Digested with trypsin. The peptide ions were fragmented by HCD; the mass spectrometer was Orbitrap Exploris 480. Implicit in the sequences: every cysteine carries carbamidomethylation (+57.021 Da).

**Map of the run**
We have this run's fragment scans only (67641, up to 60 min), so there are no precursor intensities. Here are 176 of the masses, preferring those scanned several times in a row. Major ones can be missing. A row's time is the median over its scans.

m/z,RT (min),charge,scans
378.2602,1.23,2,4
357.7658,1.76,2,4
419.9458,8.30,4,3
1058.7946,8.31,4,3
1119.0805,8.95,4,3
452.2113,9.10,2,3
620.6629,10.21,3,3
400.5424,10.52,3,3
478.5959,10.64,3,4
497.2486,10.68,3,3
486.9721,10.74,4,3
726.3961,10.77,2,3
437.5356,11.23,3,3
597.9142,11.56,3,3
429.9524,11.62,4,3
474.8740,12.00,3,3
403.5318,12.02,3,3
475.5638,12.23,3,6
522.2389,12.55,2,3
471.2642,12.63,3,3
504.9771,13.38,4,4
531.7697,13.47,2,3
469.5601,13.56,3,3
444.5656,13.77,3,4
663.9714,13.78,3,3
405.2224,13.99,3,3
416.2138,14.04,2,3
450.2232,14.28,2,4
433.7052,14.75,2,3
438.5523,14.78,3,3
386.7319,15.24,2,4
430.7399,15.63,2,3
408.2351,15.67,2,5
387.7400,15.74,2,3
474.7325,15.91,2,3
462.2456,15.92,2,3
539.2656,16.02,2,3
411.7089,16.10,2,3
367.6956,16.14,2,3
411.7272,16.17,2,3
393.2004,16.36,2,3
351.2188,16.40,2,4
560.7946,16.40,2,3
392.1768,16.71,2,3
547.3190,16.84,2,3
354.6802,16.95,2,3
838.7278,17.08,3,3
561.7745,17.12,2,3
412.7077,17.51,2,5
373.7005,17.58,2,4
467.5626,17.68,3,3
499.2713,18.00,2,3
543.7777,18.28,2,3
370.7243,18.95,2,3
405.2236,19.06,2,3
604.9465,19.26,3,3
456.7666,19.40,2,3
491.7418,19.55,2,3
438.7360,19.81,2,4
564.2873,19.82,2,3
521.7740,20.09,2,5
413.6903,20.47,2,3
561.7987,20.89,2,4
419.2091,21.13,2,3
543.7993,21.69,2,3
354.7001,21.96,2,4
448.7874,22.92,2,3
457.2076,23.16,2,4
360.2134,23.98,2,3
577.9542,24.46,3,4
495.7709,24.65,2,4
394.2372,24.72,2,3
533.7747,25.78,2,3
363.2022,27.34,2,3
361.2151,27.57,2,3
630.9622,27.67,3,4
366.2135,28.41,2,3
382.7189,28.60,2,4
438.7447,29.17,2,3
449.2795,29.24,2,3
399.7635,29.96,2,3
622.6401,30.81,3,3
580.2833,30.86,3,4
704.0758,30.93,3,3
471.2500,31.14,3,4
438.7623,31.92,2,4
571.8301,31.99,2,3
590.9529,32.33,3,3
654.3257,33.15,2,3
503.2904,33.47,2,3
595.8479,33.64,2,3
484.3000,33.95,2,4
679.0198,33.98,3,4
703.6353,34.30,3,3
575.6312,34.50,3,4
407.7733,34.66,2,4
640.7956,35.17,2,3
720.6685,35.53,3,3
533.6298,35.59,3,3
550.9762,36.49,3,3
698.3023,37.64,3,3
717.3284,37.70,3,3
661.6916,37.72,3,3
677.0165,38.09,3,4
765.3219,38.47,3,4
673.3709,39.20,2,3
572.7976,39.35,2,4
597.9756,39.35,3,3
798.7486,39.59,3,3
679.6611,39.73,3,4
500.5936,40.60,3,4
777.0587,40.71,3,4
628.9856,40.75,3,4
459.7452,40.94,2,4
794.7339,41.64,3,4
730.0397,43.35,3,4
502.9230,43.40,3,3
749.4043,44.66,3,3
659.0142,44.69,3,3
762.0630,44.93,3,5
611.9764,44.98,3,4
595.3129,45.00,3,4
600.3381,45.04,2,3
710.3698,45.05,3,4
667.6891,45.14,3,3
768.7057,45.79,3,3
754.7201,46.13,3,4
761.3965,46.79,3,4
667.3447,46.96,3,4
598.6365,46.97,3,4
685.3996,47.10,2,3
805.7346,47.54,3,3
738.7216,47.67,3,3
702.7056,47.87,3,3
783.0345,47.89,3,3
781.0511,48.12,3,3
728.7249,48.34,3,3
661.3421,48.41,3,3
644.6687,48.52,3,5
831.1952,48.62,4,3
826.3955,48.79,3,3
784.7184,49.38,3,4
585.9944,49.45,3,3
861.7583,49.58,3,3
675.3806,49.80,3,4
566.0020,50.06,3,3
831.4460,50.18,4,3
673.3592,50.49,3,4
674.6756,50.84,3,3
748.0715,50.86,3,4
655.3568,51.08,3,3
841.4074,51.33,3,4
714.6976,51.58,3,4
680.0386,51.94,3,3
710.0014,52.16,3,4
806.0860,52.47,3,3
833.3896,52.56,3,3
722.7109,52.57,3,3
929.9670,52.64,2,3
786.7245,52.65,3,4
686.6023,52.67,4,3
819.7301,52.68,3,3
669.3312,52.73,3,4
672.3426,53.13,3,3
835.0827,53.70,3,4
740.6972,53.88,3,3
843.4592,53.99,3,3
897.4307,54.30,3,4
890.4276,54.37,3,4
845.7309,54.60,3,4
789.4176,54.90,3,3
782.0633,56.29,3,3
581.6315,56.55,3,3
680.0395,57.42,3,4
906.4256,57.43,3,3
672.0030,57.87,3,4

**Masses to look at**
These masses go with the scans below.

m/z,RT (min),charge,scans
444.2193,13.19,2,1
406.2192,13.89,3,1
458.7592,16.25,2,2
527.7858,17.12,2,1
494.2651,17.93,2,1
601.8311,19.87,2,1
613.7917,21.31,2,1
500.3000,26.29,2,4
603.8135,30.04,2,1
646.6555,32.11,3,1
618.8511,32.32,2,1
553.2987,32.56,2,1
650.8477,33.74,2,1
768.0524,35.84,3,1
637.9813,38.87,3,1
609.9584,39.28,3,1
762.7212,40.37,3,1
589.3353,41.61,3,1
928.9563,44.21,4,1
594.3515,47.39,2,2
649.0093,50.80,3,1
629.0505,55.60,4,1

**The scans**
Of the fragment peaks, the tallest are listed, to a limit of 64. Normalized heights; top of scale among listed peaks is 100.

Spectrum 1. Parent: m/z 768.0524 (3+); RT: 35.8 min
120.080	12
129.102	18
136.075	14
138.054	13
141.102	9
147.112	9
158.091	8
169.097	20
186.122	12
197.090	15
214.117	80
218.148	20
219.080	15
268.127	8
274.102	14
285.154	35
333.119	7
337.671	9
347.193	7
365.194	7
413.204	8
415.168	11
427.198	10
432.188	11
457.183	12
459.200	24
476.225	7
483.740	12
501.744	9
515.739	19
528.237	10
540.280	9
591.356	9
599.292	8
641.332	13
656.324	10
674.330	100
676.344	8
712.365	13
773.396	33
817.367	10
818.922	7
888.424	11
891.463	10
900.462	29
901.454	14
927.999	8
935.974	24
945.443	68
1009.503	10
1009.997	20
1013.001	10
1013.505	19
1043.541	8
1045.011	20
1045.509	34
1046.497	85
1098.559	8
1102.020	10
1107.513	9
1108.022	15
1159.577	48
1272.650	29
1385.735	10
Hits: no confident match

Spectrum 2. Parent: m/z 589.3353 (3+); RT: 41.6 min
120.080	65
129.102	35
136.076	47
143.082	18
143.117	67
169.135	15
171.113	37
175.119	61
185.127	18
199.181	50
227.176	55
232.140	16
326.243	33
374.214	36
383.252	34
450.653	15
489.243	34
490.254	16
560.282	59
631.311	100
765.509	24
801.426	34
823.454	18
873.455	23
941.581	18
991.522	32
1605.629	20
Hits:
1. LIVIGGGINGAGIAADAAGR | 0.90
Identified fragments: {"y1": 175.119, "y2": 232.140, "y4": 374.214, "y5": 489.243, "y6": 560.282, "y7": 631.311, "y9": 801.426, "b2": 227.176, "b3": 326.243, "a2": 199.181, "AA internal": 143.082, "IG-CO internal": 143.117, "IG internal": 171.113, "IA internal": 185.127}

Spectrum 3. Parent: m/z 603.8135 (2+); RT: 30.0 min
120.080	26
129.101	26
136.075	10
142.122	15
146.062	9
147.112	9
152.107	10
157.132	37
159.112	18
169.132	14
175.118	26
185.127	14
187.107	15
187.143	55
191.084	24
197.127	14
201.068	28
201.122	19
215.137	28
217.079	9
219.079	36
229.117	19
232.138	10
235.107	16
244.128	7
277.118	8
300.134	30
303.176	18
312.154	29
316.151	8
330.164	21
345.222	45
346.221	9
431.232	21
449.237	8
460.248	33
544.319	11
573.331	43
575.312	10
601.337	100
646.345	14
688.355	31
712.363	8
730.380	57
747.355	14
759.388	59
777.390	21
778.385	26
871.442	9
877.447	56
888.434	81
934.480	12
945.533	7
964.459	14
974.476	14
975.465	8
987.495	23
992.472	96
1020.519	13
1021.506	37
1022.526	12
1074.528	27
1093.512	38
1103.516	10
Hits:
1. LTDFEGLQAGR | 0.90
Identified fragments: {"y1": 175.118, "y2": 232.138, "y3": 303.176, "y4": 431.232, "y5": 544.319, "y6": 601.337, "y7": 730.380, "y8": 877.447, "y9": 992.472, "y10": 1093.512, "b2": 215.137, "b3": 330.164, "b9": 975.465, "y7-H2O": 712.363, "b2-H2O": 197.127, "b3-H2O": 312.154, "a2": 187.143, "TD internal": 217.079, "FE internal": 277.118, "immonium F": 120.080}

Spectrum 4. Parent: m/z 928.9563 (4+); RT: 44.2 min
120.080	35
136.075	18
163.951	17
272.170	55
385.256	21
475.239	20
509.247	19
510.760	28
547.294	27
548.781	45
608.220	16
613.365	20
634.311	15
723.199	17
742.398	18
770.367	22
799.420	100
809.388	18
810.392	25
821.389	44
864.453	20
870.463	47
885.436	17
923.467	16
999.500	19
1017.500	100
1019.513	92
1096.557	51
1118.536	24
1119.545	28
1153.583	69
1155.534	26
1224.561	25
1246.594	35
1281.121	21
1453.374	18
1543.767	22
Hits:
1. LSQQHSQPLPTGPGLEGFEEDGAALGPEAGEEVLPR | 0.90
Identified fragments: {"y2": 272.170, "y3": 385.256, "y5": 613.365, "y6": 742.398, "y7": 799.420, "y8": 870.463, "y9": 999.500, "y10": 1096.557, "y10 2+": 548.781, "y11": 1153.583, "b7": 809.388, "b9": 1019.513, "b17 2+": 864.453, "immonium F": 120.080}

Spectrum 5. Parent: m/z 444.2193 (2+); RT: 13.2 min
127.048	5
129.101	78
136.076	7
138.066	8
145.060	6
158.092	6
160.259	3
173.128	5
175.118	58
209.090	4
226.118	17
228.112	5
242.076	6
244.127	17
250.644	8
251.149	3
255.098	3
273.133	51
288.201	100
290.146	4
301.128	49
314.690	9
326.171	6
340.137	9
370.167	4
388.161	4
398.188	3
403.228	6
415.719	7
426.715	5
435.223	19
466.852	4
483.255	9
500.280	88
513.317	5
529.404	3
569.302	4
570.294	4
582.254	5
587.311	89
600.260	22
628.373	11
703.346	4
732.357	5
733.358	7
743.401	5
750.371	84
Hits:
1. HYSPIDR | 0.90
Identified fragments: {"y1": 175.118, "y2": 290.146, "y3": 403.228, "y4": 500.280, "y4 2+": 250.644, "y5": 587.311, "y6": 750.371, "b2": 301.128, "b3": 388.161, "y1-NH3": 158.092, "y4-NH3": 483.255, "y5-H2O": 569.302, "y6-H2O": 732.357, "a2": 273.133, "PID internal": 326.171, "immonium Y": 136.076}

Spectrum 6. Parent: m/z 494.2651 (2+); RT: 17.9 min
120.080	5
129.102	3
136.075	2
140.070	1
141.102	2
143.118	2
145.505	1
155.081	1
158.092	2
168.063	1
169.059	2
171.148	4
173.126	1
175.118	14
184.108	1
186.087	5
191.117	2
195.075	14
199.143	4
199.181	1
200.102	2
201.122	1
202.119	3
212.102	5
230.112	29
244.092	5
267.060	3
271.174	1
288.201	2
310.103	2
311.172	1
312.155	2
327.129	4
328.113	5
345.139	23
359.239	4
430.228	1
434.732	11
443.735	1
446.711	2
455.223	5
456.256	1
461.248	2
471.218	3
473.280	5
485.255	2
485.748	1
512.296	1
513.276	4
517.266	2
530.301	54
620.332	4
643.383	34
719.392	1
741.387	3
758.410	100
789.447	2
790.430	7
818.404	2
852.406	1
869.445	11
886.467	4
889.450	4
Hits:
1. TQDVANAIR | 0.99
Identified fragments: {"y1": 175.118, "y2": 288.201, "y3": 359.239, "y4": 473.280, "y6": 643.383, "y7": 758.410, "y8": 886.467, "y8 2+": 443.735, "b2": 230.112, "b3": 345.139, "y1-NH3": 158.092, "y2-NH3": 271.174, "y4-NH3": 456.256, "y7-NH3": 741.387, "y8-NH3": 869.445, "y8-H2O 2+": 434.732, "b2-H2O": 212.102, "b3-H2O": 327.129, "b3-NH3": 328.113, "a2": 202.119, "parent-H2O 2+": 485.255, "parent-NH3 2+": 485.748, "AN internal": 186.087, "QD internal": 244.092}

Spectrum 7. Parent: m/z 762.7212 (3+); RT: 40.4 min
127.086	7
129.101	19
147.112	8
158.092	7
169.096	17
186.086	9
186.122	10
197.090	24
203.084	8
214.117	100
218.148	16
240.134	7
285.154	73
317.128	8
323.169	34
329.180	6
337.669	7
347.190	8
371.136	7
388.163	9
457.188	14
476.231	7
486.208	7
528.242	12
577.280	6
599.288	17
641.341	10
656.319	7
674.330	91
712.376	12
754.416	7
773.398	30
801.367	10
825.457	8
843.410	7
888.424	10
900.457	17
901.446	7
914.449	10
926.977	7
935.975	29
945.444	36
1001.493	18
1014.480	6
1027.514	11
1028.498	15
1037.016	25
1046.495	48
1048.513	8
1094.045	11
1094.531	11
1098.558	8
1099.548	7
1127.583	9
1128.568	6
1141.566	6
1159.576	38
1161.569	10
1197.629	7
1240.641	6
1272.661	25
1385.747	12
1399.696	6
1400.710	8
Hits: none found

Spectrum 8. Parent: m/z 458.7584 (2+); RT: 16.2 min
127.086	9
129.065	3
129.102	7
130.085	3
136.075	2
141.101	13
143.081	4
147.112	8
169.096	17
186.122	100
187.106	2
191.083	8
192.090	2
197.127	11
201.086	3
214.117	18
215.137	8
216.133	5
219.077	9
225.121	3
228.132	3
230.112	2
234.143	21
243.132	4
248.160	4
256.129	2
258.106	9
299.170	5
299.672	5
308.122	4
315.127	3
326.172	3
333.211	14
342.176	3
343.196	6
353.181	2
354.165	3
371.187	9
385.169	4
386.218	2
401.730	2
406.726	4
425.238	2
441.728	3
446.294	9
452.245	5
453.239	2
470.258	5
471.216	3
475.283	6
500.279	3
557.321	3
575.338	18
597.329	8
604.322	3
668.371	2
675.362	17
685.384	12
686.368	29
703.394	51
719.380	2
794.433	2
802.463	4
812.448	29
Hits:
1. NVQEIVSK | 0.99
Identified fragments: {"y1": 147.112, "y2": 234.143, "y3": 333.211, "y4": 446.294, "y5": 575.338, "y6": 703.394, "y7": 802.463, "y7 2+": 401.730, "b2": 214.117, "b3": 342.176, "b4": 471.216, "y1-H2O": 129.102, "y1-NH3": 130.085, "y2-H2O": 216.133, "y4-NH3 2+": 215.137, "y5-H2O": 557.321, "y6-H2O": 685.384, "y6-NH3": 686.368, "y6-H2O 2+": 343.196, "a2": 186.122, "VS-H2O internal": 169.096, "VS internal": 187.106, "EI-H2O internal": 225.121, "VQ internal": 228.132, "QE-CO internal": 230.112, "EI internal": 243.132, "QE internal": 258.106, "QEI-H2O internal": 353.181, "QEI internal": 371.187, "VQEI internal": 470.258}

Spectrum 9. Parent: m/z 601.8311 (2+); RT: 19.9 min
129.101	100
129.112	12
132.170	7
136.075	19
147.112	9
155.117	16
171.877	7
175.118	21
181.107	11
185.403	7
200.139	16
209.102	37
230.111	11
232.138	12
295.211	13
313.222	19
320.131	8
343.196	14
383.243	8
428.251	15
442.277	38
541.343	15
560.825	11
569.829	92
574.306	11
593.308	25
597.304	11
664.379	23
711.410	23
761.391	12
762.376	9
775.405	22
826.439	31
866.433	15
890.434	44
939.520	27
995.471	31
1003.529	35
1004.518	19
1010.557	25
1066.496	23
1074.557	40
Hits:
1. KAIDSM[Oxidation]VPIGR | 0.99
Identified fragments: {"y1": 175.118, "y2": 232.138, "y4": 442.277, "y5": 541.343, "y7": 775.405, "y8": 890.434, "y9": 1003.529, "y10": 1074.557, "b2": 200.139, "b3": 313.222, "b4": 428.251, "b7": 761.391, "y7-CH4SO": 711.410, "y8-CH4SO": 826.439, "y9-CH4SO": 939.520, "y10-CH4SO": 1010.557, "b3-H2O": 295.211, "parent-CH4SO 2+": 569.829, "parent-NH3 2+": 593.308, "immonium R": 129.112}

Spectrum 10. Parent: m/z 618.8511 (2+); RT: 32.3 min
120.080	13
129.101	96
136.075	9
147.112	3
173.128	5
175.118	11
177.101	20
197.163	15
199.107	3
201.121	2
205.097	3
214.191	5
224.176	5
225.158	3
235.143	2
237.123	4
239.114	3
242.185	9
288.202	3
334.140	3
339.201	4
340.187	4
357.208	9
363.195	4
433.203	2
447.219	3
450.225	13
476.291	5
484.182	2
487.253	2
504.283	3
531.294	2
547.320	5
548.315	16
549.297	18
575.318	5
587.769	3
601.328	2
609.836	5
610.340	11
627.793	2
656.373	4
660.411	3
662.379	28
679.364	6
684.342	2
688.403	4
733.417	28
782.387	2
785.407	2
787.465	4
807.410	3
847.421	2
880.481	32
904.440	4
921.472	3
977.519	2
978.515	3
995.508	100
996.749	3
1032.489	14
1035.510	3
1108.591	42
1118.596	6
Hits:
1. KIDFALVSSTR | 0.99
Identified fragments: {"y1": 175.118, "y3": 363.195, "y4": 450.225, "y5": 549.297, "y6": 662.379, "y7": 733.417, "y8": 880.481, "y9": 995.508, "y10": 1108.591, "b2": 242.185, "b3": 357.208, "b4": 504.283, "b5": 575.318, "b6": 688.403, "b7": 787.465, "y4-NH3": 433.203, "b2-H2O": 224.176, "b2-NH3": 225.158, "b3-H2O": 339.201, "b3-NH3": 340.187, "b4-NH3": 487.253, "a2": 214.191, "a5": 547.320, "parent-H2O 2+": 609.836, "parent-NH3 2+": 610.340, "DFA internal": 334.140, "IDFA internal": 447.219, "immonium F": 120.080}

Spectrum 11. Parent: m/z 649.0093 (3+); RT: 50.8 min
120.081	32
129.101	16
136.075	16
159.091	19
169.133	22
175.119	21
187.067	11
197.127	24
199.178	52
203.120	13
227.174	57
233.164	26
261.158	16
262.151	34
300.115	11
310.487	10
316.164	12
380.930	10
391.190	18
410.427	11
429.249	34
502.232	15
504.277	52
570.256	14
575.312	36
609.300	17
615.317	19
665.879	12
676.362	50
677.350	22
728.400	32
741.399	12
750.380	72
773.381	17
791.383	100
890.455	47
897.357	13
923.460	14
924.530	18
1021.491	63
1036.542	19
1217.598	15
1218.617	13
Hits:
1. LLMAIGEPVMVDTALESR | 0.99
Identified fragments: {"y1": 175.119, "y2": 262.151, "y3": 391.190, "y4": 504.277, "y5": 575.312, "y6": 676.362, "y7": 791.383, "y8": 890.455, "y9": 1021.491, "y11": 1217.598, "b2": 227.174, "b4": 429.249, "b7": 728.400, "b9": 924.530, "y7-H2O": 773.381, "y14-NH3 2+": 750.380, "a2": 199.178, "PV-CO internal": 169.133, "PV internal": 197.127}

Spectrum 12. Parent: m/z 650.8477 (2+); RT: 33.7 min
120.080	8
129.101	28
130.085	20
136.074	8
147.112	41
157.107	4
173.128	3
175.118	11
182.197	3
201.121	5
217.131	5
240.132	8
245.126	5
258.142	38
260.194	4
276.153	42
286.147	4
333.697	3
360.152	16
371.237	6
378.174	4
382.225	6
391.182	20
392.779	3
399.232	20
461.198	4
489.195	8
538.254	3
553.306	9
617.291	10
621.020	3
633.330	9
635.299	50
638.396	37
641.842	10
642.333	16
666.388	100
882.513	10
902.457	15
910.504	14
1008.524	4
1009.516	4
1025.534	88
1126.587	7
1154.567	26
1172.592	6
Hits:
1. RELPGLPFDEK | 0.99
Identified fragments: {"y1": 147.112, "y2": 276.153, "y3": 391.182, "y5": 635.299, "y8": 902.457, "b2": 286.147, "b3": 399.232, "b5": 553.306, "b6": 666.388, "b6 2+": 333.697, "b7 2+": 382.225, "b8": 910.504, "b9": 1025.534, "b10": 1154.567, "y1-H2O": 129.101, "y1-NH3": 130.085, "y2-H2O": 258.142, "y5-H2O": 617.291, "a3": 371.237, "a6": 638.396, "a8": 882.513, "a10": 1126.587, "parent-H2O 2+": 641.842, "parent-NH3 2+": 642.333, "PF-CO internal": 217.131, "PF internal": 245.126, "PFD internal": 360.152, "PFDE internal": 489.195, "immonium F": 120.080}

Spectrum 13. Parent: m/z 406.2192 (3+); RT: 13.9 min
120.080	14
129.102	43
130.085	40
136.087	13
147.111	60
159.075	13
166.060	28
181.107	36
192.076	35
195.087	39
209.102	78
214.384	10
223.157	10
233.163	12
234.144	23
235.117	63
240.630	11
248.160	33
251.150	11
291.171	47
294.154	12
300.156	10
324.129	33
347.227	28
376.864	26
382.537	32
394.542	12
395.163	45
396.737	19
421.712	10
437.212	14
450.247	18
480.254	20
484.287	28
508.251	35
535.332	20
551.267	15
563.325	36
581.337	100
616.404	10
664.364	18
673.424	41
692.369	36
Hits:
1. AHDALQPHISK | 0.99
Identified fragments: {"y1": 147.111, "y2": 234.144, "y3": 347.227, "y4": 484.287, "y5": 581.337, "y5 2+": 291.171, "y10 3+": 382.537, "b2": 209.102, "b3": 324.129, "b4": 395.163, "b5": 508.251, "y1-H2O": 129.102, "y1-NH3": 130.085, "y5-H2O": 563.325, "y6-NH3": 692.369, "a2": 181.107, "a5": 480.254, "PH internal": 235.117, "HI internal": 251.150, "DAL internal": 300.156, "HDAL internal": 437.212}

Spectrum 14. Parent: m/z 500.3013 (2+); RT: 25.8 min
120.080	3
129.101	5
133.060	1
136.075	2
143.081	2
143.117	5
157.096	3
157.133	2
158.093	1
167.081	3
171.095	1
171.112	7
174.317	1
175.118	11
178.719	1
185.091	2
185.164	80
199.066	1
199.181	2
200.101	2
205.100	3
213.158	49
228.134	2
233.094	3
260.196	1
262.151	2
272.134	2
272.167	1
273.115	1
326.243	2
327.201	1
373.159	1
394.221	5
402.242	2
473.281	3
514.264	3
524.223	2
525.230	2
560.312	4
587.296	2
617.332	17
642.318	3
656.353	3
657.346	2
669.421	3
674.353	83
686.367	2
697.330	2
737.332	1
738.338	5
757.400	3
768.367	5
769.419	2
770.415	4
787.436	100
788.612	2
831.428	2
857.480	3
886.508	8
Hits:
1. IVIGGSALNR | 0.99
Identified fragments: {"y1": 175.118, "y3": 402.242, "y4": 473.281, "y5": 560.312, "y6": 617.332, "y7": 674.353, "y8": 787.436, "y8 2+": 394.221, "y9": 886.508, "b2": 213.158, "b3": 326.243, "y1-NH3": 158.093, "y2-NH3": 272.134, "y8-H2O": 769.419, "y8-NH3": 770.415, "a2": 185.164, "IG-CO internal": 143.117, "IG internal": 171.112, "LN internal": 228.134, "GGSA internal": 273.115, "VIGG internal": 327.201}

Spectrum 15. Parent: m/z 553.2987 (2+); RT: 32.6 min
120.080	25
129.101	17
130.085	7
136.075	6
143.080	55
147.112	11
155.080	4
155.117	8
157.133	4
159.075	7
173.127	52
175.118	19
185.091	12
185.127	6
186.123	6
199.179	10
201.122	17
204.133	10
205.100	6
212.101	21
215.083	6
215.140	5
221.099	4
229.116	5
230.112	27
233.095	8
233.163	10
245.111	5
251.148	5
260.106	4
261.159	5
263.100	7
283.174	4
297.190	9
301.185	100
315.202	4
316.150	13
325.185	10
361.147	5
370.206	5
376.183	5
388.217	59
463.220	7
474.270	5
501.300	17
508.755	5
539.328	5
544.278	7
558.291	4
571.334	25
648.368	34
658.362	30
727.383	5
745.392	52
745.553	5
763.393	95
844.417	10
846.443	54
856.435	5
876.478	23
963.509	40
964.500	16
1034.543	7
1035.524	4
Hits: not identified

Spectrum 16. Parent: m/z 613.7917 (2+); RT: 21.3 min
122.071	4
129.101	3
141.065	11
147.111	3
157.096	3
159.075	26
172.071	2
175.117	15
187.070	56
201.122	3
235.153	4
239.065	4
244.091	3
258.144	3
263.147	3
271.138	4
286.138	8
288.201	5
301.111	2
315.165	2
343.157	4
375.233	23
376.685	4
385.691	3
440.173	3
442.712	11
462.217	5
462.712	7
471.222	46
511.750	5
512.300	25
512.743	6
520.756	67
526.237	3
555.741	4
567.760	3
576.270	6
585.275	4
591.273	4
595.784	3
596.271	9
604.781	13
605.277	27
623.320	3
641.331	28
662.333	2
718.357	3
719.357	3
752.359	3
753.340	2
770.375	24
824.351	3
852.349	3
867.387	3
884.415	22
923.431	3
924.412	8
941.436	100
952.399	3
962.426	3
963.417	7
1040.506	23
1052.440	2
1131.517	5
Hits:
1. GEVGNEEHSLR | 0.99
Identified fragments: {"y1": 175.117, "y2": 288.201, "y3": 375.233, "y5": 641.331, "y6": 770.375, "y6 2+": 385.691, "y7": 884.415, "y7 2+": 442.712, "y8": 941.436, "y8 2+": 471.222, "y9": 1040.506, "y9 2+": 520.756, "y10 2+": 585.275, "b2": 187.070, "b3": 286.138, "b4": 343.157, "b8": 852.349, "y5-H2O": 623.320, "y6-H2O": 752.359, "y6-NH3": 753.340, "y6-H2O 2+": 376.685, "y7-NH3": 867.387, "y8-H2O": 923.431, "y8-NH3": 924.412, "y8-H2O 2+": 462.217, "y8-NH3 2+": 462.712, "y9-H2O 2+": 511.750, "y10-H2O 2+": 576.270, "b5-NH3": 440.173, "a2": 159.075, "a3": 258.144, "a4": 315.165, "a8": 824.351, "parent-H2O 2+": 604.781, "parent-NH3 2+": 605.277, "VG-CO internal": 129.101, "VG internal": 157.096, "GN internal": 172.071, "SL internal": 201.122, "NE internal": 244.091, "VGN internal": 271.138, "GNE internal": 301.111}

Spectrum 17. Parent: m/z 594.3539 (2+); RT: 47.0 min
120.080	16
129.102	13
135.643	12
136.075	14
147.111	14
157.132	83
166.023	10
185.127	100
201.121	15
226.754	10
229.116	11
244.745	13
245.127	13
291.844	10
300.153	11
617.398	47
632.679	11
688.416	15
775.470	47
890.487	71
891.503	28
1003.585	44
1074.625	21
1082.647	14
Hits: no peptide assigned

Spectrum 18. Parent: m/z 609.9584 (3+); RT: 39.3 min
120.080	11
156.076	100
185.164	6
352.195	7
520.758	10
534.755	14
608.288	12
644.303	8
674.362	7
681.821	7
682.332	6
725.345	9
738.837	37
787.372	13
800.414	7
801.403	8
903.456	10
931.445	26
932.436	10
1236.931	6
Hits:
1. RPENFVGMHFFNPVH | 0.90
Identified fragments: {"y1": 156.076, "y3": 352.195, "b5": 644.303, "b7": 800.414, "b8": 931.445, "b9 2+": 534.755, "b10 2+": 608.288, "b11 2+": 681.821, "b12 2+": 738.837, "b13 2+": 787.372, "immonium F": 120.080}

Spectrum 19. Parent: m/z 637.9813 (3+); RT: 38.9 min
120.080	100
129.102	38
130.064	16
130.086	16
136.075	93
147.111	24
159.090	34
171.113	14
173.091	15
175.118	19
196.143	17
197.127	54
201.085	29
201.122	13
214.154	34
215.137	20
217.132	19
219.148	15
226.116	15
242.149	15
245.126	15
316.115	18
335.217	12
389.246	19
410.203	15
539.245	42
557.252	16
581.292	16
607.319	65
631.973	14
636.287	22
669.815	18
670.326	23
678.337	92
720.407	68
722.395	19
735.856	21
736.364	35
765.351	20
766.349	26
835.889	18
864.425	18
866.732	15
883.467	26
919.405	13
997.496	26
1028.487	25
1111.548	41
Hits:
1. QLAEDPFNNYLSMNKK | 0.99
Identified fragments: {"y1": 147.111, "y3": 389.246, "y5": 607.319, "y6": 720.407, "y7": 883.467, "y8": 997.496, "y9": 1111.548, "y11 2+": 678.337, "y12 2+": 735.856, "y14 2+": 835.889, "b2": 242.149, "b5": 557.252, "y1-H2O": 129.102, "y1-NH3": 130.086, "y11-NH3 2+": 669.815, "b5-H2O": 539.245, "b6-H2O": 636.287, "a2": 214.154, "parent-H2O 3+": 631.973, "AE-CO internal": 173.091, "AE internal": 201.085, "LS internal": 201.122, "PF-CO internal": 217.132, "PF internal": 245.126, "immonium F": 120.080, "immonium Y": 136.075}

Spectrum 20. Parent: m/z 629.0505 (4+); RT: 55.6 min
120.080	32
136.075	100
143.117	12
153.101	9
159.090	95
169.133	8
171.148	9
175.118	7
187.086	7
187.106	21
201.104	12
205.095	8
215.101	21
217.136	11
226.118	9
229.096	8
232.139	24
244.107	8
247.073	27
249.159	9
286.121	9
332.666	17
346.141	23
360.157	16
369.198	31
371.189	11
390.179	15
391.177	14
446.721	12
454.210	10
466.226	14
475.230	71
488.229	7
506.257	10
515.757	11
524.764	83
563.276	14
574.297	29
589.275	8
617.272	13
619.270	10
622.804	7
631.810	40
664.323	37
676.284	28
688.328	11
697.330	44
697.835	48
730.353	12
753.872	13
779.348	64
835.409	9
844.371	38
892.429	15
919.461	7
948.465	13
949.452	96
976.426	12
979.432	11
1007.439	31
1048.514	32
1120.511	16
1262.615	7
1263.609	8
Hits:
1. FGWPMGPAYLMDVVGIDTGHHGR | 0.99
Identified fragments: {"y1": 175.118, "y2": 232.139, "y3": 369.198, "y4": 506.257, "y5": 563.276, "y6": 664.323, "y6 2+": 332.666, "y7": 779.348, "y7 2+": 390.179, "y8": 892.429, "y8 2+": 446.721, "y9": 949.452, "y9 2+": 475.230, "y10": 1048.514, "y10 2+": 524.764, "y11 2+": 574.297, "y12": 1262.615, "y12 2+": 631.810, "y13 2+": 697.330, "y14 2+": 753.872, "y15 2+": 835.409, "y17 2+": 919.461, "b2": 205.095, "b3": 391.177, "b4": 488.229, "b5": 619.270, "b6": 676.284, "b8": 844.371, "b9": 1007.439, "b10": 1120.511, "y9-H2O 2+": 466.226, "y10-H2O 2+": 515.757, "y12-H2O 2+": 622.804, "y13-H2O 2+": 688.328, "b2-H2O": 187.086, "DV-CO internal": 187.106, "DV internal": 215.101, "GPA internal": 226.118, "GW internal": 244.107, "MD internal": 247.073, "PMG internal": 286.121, "MDV internal": 346.141, "LMD internal": 360.157, "DVVG internal": 371.189, "PMGPA internal": 454.210, "PMGPAY internal": 617.272, "immonium F": 120.080, "immonium Y": 136.075, "immonium W": 159.090, "y13 2+ isotope": 697.835, "y12 isotope": 1263.609}

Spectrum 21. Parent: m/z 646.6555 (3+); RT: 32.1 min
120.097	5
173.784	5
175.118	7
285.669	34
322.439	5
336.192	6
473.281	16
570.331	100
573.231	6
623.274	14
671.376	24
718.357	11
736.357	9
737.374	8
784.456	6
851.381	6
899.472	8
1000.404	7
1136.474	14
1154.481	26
Hits: unassigned

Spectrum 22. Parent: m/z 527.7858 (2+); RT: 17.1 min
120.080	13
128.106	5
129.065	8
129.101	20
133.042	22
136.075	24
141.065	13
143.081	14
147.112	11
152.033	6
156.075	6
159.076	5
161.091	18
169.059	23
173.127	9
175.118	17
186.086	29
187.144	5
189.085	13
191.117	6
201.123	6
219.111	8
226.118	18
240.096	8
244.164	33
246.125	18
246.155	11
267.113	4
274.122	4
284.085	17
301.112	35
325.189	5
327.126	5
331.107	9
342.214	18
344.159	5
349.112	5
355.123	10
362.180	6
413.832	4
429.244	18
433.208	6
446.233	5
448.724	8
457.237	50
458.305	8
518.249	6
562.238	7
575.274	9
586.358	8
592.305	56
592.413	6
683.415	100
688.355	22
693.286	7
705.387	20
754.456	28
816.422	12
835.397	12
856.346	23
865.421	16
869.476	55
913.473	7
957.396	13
Hits:
1. GQDAPQVIAR | 0.99
Identified fragments: {"y1": 175.118, "y2": 246.155, "y4": 458.305, "y5": 586.358, "y6": 683.415, "y6 2+": 342.214, "y7": 754.456, "y8": 869.476, "b2": 186.086, "b3": 301.112, "b2-NH3": 169.059, "b3-NH3": 284.085, "b4-NH3": 355.123}

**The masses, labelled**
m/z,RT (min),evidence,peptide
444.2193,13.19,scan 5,HYSPIDR
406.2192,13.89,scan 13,AHDALQPHISK
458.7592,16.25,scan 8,NVQEIVSK
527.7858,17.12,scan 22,GQDAPQVIAR
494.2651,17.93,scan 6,TQDVANAIR
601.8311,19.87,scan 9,KAIDSM[Oxidation]VPIGR
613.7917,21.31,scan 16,GEVGNEEHSLR
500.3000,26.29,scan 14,IVIGGSALNR
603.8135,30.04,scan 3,LTDFEGLQAGR
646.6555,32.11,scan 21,unlabelled
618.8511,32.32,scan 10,KIDFALVSSTR
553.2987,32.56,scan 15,unlabelled
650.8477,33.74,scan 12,RELPGLPFDEK
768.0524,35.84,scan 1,unlabelled
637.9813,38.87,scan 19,QLAEDPFNNYLSMNKK
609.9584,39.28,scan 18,RPENFVGMHFFNPVH
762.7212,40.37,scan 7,unlabelled
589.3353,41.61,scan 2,LIVIGGGINGAGIAADAAGR
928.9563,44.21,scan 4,LSQQHSQPLPTGPGLEGFEEDGAALGPEAGEEVLPR
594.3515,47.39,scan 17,unlabelled
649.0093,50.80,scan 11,LLMAIGEPVMVDTALESR
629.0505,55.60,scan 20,FGWPMGPAYLMDVVGIDTGHHGR